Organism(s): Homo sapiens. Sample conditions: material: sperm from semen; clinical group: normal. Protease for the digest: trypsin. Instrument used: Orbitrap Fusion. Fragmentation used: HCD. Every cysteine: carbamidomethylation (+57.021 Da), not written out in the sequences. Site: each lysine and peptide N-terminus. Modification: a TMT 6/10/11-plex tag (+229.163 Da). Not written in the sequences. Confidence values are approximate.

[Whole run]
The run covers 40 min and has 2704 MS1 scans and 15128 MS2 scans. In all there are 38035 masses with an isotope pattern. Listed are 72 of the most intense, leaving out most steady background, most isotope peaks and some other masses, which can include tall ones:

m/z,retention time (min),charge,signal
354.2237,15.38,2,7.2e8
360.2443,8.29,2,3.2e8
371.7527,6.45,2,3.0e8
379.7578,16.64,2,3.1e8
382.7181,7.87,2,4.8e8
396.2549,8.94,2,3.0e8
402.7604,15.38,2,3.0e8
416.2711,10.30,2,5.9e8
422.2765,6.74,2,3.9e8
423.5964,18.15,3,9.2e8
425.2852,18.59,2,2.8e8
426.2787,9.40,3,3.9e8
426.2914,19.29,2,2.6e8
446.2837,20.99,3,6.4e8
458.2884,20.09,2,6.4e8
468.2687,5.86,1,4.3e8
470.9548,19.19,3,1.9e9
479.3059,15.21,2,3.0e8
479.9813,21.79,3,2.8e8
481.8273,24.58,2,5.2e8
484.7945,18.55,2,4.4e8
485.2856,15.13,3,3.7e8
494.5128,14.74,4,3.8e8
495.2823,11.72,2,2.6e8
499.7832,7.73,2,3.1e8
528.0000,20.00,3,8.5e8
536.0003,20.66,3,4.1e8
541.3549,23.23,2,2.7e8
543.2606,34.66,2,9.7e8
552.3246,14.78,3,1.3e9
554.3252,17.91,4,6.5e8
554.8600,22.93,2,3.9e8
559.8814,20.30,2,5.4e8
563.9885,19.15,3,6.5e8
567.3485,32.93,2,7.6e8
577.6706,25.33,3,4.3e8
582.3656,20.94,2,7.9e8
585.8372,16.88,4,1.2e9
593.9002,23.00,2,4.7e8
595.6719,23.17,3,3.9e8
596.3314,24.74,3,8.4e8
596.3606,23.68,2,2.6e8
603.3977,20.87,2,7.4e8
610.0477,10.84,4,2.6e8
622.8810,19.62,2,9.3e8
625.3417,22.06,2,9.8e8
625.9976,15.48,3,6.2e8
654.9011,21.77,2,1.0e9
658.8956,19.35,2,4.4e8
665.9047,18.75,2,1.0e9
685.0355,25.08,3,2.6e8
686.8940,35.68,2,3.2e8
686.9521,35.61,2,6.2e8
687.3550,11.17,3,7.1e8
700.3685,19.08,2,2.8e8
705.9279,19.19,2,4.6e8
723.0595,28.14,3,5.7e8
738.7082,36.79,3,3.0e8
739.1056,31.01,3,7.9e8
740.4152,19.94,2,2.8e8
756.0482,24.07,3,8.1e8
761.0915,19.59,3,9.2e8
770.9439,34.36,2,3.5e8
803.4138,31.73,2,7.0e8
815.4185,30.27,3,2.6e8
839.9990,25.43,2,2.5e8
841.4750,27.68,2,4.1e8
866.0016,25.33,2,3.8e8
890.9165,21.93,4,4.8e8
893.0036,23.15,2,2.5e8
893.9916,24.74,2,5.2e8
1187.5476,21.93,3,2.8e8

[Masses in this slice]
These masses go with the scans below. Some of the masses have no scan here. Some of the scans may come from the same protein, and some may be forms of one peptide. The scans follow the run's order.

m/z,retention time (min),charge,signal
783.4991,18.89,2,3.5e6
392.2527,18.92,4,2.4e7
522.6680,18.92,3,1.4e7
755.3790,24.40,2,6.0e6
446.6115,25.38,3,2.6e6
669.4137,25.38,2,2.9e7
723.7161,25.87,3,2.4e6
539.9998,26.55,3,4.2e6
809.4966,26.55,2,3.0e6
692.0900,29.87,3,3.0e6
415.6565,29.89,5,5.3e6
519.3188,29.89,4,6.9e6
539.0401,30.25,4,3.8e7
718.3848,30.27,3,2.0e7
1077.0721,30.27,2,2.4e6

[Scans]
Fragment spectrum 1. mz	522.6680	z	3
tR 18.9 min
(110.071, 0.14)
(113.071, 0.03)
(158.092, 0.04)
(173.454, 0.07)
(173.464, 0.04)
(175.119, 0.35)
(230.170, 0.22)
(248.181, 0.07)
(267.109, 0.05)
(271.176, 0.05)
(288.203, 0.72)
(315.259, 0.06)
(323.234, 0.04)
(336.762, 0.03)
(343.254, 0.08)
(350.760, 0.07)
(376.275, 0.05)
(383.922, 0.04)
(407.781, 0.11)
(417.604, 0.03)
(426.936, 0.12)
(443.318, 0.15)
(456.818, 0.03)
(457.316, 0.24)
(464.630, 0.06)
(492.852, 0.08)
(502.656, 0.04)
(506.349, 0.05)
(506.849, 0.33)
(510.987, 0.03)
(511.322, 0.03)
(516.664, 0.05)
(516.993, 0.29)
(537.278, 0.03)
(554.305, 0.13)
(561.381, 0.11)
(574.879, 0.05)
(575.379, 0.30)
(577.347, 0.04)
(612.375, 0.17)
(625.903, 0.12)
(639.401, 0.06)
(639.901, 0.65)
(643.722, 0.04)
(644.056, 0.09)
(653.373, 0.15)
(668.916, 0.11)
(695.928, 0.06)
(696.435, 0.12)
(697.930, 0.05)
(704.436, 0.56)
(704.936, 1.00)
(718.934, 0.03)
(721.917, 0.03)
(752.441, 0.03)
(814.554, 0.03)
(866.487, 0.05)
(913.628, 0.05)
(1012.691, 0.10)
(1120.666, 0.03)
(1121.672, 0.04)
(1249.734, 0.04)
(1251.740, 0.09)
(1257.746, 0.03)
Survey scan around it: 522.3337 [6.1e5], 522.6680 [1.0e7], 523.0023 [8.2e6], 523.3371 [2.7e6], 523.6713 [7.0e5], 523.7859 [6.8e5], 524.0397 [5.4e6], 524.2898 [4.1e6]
Fragment matches: 288.203 y2 | 639.901 b7²⁺ | 175.119 y1 | 506.849 b5²⁺ | 575.379 b6²⁺ | 516.993 parent-NH3³⁺ | 457.316 b4²⁺ | 230.170 intact tag | 612.375 y8²⁺ | 653.373 y5 | 110.071 H immonium | 554.305 y4 | 696.435 b8²⁺ | 407.781 b3²⁺ | 1012.691 b5 | 343.254 b1 | 350.760 b2²⁺ | 315.259 a1 | 866.487 y7 | 271.176 y2-NH3 | 913.628 b4 | 516.664 parent-H2O³⁺ | 267.109 internal HE | 158.092 y1-NH3 | 537.278 y4-NH3 | 752.441 y6 | 814.554 b3
ID: IKNVVHELR
Estimated probability: 0.99
Alternative assignments: -

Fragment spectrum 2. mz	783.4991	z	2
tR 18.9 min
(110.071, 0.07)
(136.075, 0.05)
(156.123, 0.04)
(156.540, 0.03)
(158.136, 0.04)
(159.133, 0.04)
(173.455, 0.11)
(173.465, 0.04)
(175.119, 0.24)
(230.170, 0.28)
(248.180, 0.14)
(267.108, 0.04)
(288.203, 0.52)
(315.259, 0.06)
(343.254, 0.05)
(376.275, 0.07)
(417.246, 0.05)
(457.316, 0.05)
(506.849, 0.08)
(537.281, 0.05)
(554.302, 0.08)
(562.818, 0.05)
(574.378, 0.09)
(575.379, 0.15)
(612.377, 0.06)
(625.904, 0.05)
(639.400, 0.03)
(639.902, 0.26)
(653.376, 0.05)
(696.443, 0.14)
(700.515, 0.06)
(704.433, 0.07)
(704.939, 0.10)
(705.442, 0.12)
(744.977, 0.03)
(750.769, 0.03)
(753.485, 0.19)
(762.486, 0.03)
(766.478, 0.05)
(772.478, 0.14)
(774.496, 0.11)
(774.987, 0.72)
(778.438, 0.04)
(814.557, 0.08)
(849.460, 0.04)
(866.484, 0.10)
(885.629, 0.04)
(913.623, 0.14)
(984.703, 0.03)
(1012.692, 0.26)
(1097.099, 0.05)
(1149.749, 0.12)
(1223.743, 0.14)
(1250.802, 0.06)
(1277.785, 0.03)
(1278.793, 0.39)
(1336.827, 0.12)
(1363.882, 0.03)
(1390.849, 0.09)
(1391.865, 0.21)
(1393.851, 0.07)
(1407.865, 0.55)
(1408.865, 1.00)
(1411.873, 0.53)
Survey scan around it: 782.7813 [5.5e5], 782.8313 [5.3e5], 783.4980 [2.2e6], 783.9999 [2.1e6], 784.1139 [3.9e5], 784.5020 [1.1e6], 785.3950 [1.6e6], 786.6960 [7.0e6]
The same neutral mass as scan 1, in a different charge state and at about the same time. The peaks in common include that scan's b7²⁺, b8²⁺, y1, y2, y4, y5, y7 and y8²⁺.
Fragment matches: 774.987 parent-NH3²⁺ | 288.203 y2 | 1278.793 b7 | 230.170 intact tag | 1012.692 b5 | 639.902 b7²⁺ | 175.119 y1 | 1391.865 b8 | 575.379 b6²⁺ | 913.623 b4 | 1223.743 y8 | 696.443 b8²⁺ | 1149.749 b6 | 774.496 parent-H2O²⁺ | 866.484 y7 | 554.302 y4 | 506.849 b5²⁺ | 814.557 b3 | 110.071 H immonium | 700.515 b2 | 612.377 y8²⁺ | 315.259 a1 | 1250.802 a7 | 343.254 b1 | 653.376 y5 | 457.316 b4²⁺ | 417.246 y3 | 537.281 y4-NH3 | 267.108 internal HE | 885.629 a4 | 849.460 y7-NH3 | 984.703 a5 | 1363.882 a8
ID: IKNVVHELR
Estimated probability: 0.99
Alternative assignments: -

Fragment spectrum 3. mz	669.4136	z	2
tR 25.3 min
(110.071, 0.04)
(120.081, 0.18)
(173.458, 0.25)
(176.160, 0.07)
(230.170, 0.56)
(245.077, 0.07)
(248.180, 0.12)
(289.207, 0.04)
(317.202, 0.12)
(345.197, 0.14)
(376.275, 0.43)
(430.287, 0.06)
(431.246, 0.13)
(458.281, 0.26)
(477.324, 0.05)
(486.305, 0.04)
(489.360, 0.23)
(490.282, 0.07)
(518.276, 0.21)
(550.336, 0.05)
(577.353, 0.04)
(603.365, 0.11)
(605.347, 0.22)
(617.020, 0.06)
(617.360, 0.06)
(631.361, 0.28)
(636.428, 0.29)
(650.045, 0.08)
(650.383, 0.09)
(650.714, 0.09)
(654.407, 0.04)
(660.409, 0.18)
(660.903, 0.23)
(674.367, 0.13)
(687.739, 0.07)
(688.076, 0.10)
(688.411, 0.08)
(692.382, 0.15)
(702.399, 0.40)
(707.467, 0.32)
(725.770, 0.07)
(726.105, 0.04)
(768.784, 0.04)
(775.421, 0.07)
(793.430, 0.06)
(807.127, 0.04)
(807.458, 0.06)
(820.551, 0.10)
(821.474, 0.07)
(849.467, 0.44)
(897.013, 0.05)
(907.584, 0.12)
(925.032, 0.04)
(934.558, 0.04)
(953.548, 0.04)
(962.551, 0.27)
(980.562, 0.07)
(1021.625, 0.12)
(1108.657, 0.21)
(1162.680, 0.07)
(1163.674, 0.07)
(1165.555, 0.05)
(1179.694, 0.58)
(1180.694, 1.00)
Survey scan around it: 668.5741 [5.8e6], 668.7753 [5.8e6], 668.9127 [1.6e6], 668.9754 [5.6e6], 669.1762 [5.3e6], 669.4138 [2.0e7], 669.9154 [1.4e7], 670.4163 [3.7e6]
Fragment matches: 230.170 intact tag | 849.467 b6 | 376.275 y1 | 702.399 b5 | 707.467 y4 | 636.428 y3 | 631.361 b4 | 962.551 b7 | 660.903 parent-NH3²⁺ | 489.360 y2 | 518.276 b3 | 120.081 F immonium | 660.409 parent-H2O²⁺ | 431.246 b2 | 317.202 b1 | 907.584 y6 | 1021.625 y7 | 603.365 a4 | 820.551 y5 | 490.282 a3 | 821.474 a6 | 289.207 a1 | 934.558 a7
ID: SNSLAFIK
Estimated probability: 0.99
Alternative assignments: -

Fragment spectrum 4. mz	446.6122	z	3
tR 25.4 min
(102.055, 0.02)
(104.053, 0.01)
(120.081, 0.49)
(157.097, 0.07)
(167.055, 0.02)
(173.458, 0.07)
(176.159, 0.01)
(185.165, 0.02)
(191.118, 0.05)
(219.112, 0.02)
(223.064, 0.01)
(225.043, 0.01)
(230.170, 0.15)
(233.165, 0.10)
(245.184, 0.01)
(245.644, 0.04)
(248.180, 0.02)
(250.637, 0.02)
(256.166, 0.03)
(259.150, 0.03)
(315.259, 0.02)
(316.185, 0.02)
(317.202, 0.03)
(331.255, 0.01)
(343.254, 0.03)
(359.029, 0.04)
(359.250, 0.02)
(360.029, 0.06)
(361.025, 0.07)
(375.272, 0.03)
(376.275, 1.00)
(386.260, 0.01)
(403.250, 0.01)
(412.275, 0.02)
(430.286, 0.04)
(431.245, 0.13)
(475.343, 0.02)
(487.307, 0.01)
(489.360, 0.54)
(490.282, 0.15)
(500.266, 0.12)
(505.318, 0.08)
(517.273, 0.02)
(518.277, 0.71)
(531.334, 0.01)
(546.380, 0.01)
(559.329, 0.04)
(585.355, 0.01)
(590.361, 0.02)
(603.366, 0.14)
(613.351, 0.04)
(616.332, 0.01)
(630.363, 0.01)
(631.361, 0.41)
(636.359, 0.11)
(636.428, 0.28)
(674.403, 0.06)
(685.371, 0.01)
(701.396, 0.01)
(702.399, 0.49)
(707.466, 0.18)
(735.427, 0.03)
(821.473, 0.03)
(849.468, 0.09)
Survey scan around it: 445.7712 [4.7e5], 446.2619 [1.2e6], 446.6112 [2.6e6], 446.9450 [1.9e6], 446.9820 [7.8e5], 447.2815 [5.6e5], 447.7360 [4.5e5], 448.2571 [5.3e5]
Same neutral mass as scan 3, at another charge and at about the same time. Recurring here: scan 3's b3, b4, b5, b6, y1, y2, y3 and y4.
Fragment matches: 376.275 y1 | 518.277 b3 | 489.360 y2 | 702.399 b5 | 120.081 F immonium | 631.361 b4 | 636.428 y3 | 707.466 y4 | 230.170 intact tag | 490.282 a3 | 603.366 a4 | 431.245 b2 | 500.266 b3-H2O | 849.468 b6 | 674.403 a5 | 191.118 internal AF-CO | 613.351 b4-H2O | 821.473 a6 | 317.202 b1 | 219.112 internal AF | 359.250 y1-NH3 | 245.184 y2²⁺ | 403.250 a2 | 685.371 b5-NH3
ID: SNSLAFIK
Estimated probability: 0.99
Alternative assignments: -

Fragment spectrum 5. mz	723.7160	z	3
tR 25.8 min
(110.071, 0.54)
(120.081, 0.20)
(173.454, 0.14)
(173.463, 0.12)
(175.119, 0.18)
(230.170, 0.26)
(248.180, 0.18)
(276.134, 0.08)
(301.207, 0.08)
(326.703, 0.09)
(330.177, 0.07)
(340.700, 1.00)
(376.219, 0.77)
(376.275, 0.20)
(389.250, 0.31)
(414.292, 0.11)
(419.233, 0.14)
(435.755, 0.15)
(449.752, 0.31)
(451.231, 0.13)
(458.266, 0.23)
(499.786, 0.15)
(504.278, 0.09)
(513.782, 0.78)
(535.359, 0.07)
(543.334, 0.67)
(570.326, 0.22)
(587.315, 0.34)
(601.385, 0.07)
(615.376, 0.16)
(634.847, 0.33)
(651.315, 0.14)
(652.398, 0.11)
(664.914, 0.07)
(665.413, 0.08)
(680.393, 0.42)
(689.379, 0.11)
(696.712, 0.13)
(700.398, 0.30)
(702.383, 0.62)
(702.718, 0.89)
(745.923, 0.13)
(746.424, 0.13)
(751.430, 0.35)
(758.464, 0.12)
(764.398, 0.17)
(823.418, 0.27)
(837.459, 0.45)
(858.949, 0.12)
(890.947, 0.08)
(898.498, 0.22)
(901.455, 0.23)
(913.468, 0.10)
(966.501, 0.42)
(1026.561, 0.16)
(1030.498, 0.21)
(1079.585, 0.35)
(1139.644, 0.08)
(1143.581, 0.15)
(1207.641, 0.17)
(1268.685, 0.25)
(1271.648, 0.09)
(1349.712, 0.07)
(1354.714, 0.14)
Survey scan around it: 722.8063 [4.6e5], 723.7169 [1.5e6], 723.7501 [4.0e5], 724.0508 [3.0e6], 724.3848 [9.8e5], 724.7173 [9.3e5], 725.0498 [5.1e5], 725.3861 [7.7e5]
Fragment matches: 340.700 b4²⁺ | 702.718 parent-CH4SO³⁺ 13C | 513.782 b7²⁺ | 376.219 b5²⁺ | 543.334 b3 | 702.383 parent-CH4SO³⁺ | 110.071 H immonium | 837.459 y7-CH4SO | 966.501 y8-CH4SO | 680.393 b4 | 751.430 b5 | 1079.585 y9-CH4SO | 587.315 y5-CH4SO | 634.847 b9²⁺ | 449.752 b6²⁺ | 389.250 y3 | 700.398 y6-CH4SO | 230.170 intact tag | 1268.685 b9 | 901.455 y7 | 898.498 b6 | 570.326 b8²⁺ | 1030.498 y8 | 120.081 F immonium | 175.119 y1 | 764.398 y6 | 1207.641 y10-CH4SO | 1026.561 b7 | 1143.581 y9 | 651.315 y5 | 1354.714 y11-CH4SO | 419.233 y7-CH4SO²⁺ | 451.231 y7²⁺ | 652.398 a4 | 414.292 b2 | 1271.648 y10 | 504.278 y4 | 1139.644 b8 | 301.207 b1 | 890.947 b13²⁺ | 276.134 internal FQ
ID: ALEHAFQLEHIM[Oxidation]DLTR
Estimated probability: 0.99
Alternative assignments: -

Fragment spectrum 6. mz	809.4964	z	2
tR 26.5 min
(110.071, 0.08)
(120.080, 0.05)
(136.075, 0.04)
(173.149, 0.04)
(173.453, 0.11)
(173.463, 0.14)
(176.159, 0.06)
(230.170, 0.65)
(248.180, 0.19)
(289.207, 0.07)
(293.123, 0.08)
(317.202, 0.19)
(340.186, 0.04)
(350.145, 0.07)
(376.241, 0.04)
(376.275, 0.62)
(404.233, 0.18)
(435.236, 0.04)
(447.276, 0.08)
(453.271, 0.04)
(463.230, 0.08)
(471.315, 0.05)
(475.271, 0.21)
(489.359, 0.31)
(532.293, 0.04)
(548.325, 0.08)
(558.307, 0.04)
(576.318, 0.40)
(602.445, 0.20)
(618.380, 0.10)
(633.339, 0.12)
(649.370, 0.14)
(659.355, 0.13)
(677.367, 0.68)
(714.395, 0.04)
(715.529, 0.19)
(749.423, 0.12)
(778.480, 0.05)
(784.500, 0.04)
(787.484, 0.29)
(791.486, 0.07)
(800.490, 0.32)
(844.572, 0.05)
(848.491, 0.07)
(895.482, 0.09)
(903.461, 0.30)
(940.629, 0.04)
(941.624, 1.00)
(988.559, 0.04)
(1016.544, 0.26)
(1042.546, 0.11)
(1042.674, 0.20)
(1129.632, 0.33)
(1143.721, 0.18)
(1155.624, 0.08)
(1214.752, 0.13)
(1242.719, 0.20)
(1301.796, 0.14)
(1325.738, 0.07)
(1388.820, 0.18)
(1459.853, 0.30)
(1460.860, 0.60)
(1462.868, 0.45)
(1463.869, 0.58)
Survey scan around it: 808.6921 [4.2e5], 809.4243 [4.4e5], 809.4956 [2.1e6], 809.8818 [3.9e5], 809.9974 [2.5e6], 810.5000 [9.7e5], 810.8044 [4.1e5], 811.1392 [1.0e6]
Fragment matches: 941.624 y6 | 677.367 b5 | 230.170 intact tag | 376.275 y1 | 576.318 b4 | 1129.632 b9 | 800.490 parent-H2O²⁺ | 489.359 y2 | 903.461 b7 | 1016.544 b8 | 475.271 b3 | 1042.674 y7 | 602.445 y3 | 1242.719 b10 | 715.529 y4 | 317.202 b1 | 1143.721 y8 | 404.233 b2 | 649.370 a5 | 1301.796 y10 | 659.355 b5-H2O | 1214.752 y9 | 548.325 a4 | 447.276 a3 | 289.207 a1 | 844.572 y5 | 471.315 y6²⁺ | 558.307 b4-H2O | 340.186 internal PEL | 453.271 internal PELL | 376.241 a2
ID: SSATTPELLLK
Estimated probability: 0.99
Alternative assignments: -

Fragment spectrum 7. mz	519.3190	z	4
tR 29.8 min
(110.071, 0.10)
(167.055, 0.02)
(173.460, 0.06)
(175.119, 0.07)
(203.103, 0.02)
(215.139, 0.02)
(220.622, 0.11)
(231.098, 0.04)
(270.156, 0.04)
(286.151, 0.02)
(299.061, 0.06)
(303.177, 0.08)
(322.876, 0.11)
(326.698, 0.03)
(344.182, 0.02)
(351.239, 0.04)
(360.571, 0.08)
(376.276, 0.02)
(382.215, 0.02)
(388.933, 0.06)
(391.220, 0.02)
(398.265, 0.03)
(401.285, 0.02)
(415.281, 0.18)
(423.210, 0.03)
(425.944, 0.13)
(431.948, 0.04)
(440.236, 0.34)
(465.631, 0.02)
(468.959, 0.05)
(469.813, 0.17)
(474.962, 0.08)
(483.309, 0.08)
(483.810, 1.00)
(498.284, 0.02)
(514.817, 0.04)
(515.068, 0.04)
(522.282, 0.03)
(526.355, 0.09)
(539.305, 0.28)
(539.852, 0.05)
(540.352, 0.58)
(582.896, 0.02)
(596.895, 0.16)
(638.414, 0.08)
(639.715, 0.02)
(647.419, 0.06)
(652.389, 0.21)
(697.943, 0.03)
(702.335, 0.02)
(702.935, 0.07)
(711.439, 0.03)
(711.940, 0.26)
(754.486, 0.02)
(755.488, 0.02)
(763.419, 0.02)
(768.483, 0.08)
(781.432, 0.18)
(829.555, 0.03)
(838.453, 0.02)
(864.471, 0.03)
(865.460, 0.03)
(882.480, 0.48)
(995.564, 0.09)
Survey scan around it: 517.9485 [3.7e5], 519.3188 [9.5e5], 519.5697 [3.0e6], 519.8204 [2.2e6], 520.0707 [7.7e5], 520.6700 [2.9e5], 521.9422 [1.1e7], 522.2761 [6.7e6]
Fragment matches: 483.810 b4²⁺ | 540.352 b5²⁺ | 882.480 y7 | 440.236 y3 | 539.305 y4 | 711.940 b8²⁺ | 652.389 y5 | 781.432 y6 | 415.281 b3²⁺ | 596.895 b6²⁺ | 220.622 y3²⁺ | 322.876 b4³⁺ | 110.071 H immonium | 995.564 y8 | 474.962 b8³⁺ | 638.414 b7-H2O²⁺ | 303.177 y2 | 768.483 b9²⁺ | 360.571 b5³⁺ | 702.935 b8-H2O²⁺ | 175.119 y1 | 647.419 b7²⁺ | 514.817 parent-H2O⁴⁺ | 431.948 b7³⁺ | 270.156 y4²⁺ | 515.068 parent-NH3⁴⁺ | 231.098 internal TE | 423.210 y3-NH3 | 398.265 b6³⁺ | 326.698 y5²⁺ | 522.282 y4-NH3 | 865.460 y7-NH3 | 829.555 b3 | 864.471 y7-H2O | 763.419 y6-H2O | 391.220 y6²⁺ | 344.182 internal ITE | 286.151 y2-NH3 | 382.215 y6-H2O²⁺ | 203.103 internal TE-CO | 498.284 y8²⁺ | 215.139 internal IT
ID: KLEHLITELVHQR
Estimated probability: 0.99
Alternative assignments: -

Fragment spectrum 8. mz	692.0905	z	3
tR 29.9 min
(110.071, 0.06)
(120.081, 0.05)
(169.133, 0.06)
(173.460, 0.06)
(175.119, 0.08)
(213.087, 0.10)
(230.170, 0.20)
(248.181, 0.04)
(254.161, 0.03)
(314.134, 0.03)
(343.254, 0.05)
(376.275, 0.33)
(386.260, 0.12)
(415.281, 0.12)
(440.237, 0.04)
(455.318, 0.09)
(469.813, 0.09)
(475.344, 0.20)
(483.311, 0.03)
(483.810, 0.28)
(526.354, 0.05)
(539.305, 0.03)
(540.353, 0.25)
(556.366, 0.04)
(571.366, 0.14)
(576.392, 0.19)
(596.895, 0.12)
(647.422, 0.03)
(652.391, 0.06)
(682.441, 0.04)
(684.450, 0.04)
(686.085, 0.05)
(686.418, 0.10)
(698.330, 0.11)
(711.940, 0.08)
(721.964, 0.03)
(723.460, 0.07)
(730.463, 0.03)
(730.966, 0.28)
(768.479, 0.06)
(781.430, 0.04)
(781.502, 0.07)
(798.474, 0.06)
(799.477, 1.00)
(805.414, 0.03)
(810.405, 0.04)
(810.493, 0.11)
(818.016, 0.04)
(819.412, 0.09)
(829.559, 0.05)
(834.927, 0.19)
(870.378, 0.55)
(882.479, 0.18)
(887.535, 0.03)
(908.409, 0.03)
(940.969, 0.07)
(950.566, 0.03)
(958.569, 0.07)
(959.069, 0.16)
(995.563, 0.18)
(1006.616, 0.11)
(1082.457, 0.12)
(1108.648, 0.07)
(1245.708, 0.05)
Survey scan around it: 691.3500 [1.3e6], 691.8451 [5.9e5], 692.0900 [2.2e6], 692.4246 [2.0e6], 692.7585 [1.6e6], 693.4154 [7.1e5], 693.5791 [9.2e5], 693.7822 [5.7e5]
The same neutral mass as scan 7, at another charge and at about the same time. Recurring here: that scan's b9²⁺, y1, y3, y4, y5, y6, y7 and y8.
Fragment matches: 483.810 b4²⁺ | 540.353 b5²⁺ | 230.170 intact tag | 882.479 y7 | 995.563 y8 | 596.895 b6²⁺ | 415.281 b3²⁺ | 686.418 parent-NH3³⁺ | 711.940 b8²⁺ | 175.119 y1 | 1108.648 y9 | 110.071 H immonium | 652.391 y5 | 768.479 b9²⁺ | 686.085 parent-H2O³⁺ | 1245.708 y10 | 829.559 b3 | 818.016 b10²⁺ | 781.430 y6 | 440.237 y3 | 950.566 b12²⁺ | 647.422 b7²⁺ | 539.305 y4
ID: KLEHLITELVHQR
Estimated probability: 0.99
Alternative assignments: -

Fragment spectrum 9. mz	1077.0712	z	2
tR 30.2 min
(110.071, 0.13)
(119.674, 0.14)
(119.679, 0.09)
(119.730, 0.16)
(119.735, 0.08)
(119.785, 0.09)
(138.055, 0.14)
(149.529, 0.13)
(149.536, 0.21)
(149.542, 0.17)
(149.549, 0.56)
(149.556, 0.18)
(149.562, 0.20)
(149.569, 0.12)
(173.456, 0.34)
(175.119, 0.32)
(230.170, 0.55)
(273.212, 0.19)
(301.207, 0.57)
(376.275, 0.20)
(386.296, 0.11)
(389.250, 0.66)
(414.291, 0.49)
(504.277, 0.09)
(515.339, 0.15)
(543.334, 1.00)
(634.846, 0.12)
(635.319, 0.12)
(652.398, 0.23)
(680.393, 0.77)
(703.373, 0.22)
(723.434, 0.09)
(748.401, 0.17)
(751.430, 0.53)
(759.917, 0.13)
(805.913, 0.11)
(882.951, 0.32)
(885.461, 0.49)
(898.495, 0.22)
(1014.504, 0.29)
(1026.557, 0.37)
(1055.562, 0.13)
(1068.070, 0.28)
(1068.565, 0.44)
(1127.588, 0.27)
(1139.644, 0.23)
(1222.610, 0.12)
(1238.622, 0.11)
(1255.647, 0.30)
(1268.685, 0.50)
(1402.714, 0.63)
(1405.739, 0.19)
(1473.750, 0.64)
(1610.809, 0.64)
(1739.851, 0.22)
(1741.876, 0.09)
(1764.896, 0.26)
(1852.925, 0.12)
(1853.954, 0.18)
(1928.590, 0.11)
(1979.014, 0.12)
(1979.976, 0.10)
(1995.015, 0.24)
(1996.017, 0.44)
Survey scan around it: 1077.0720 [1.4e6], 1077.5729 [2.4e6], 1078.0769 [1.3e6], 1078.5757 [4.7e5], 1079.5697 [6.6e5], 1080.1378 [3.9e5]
Against scan 5, this peptide measures about 16.00 Da lighter. Recurring here: scan 5's b6, b7, b8, b9, b9²⁺, y1, y3 and y4. Shifted by that mass, divided by the ion's charge: that scan's b13²⁺ to 882.951, y5 to 635.319, y6 to 748.401, y7 to 885.461, y8 to 1014.504.
Fragment matches: 543.334 b3 | 680.393 b4 | 389.250 y3 | 1610.809 y13 | 1473.750 y12 | 1402.714 y11 | 301.207 b1 | 230.170 intact tag | 751.430 b5 | 1268.685 b9 | 885.461 y7 | 414.291 b2 | 1068.565 parent-NH3²⁺ | 1026.557 b7 | 175.119 y1 | 882.951 b13²⁺ | 1255.647 y10 | 1014.504 y8 | 1068.070 parent-H2O²⁺ | 1127.588 y9 | 1764.896 b13 | 652.398 a4 | 1139.644 b8 | 1739.851 y14 | 898.495 b6 | 703.373 b10²⁺ | 273.212 a1 | 1405.739 b10 | 748.401 y6 | 515.339 a3 | 110.071 H immonium | 759.917 b11²⁺ | 1852.925 y15 | 1979.014 b15 | 635.319 y5 | 634.846 b9²⁺ | 386.296 a2 | 1238.622 y10-NH3 | 805.913 y13²⁺ | 723.434 a5 | 504.277 y4
ID: ALEHAFQLEHIMDLTR
Estimated probability: 0.99
Alternative assignments: -

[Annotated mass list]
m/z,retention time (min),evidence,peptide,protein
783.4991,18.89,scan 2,IKNVVHELR,DYNC1H1
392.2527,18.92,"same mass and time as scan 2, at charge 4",IKNVVHELR,DYNC1H1
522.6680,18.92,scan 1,IKNVVHELR,DYNC1H1
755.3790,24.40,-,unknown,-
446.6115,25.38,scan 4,SNSLAFIK,DYNC1H1
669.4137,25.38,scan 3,SNSLAFIK,DYNC1H1
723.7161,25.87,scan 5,ALEHAFQLEHIM[Oxidation]DLTR,DYNC1H1
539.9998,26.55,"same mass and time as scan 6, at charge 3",SSATTPELLLK,DYNC1H1
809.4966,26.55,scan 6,SSATTPELLLK,DYNC1H1
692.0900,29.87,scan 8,KLEHLITELVHQR,DYNC1H1
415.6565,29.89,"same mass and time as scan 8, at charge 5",KLEHLITELVHQR,DYNC1H1
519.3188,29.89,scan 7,KLEHLITELVHQR,DYNC1H1
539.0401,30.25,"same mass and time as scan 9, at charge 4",ALEHAFQLEHIMDLTR,DYNC1H1
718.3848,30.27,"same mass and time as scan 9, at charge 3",ALEHAFQLEHIMDLTR,DYNC1H1
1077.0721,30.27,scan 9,ALEHAFQLEHIMDLTR,DYNC1H1

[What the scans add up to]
- Scans 1, 2, 3, 4, 5, 6, 7, 8 and 9: 5 peptides of Cytoplasmic dynein 1 heavy chain 1 (DYNC1H1, Q14204). These scans cover residues 113-120, 955-963, 1807-1819, 2436-2451 and 2623-2633 of its 4646 residues.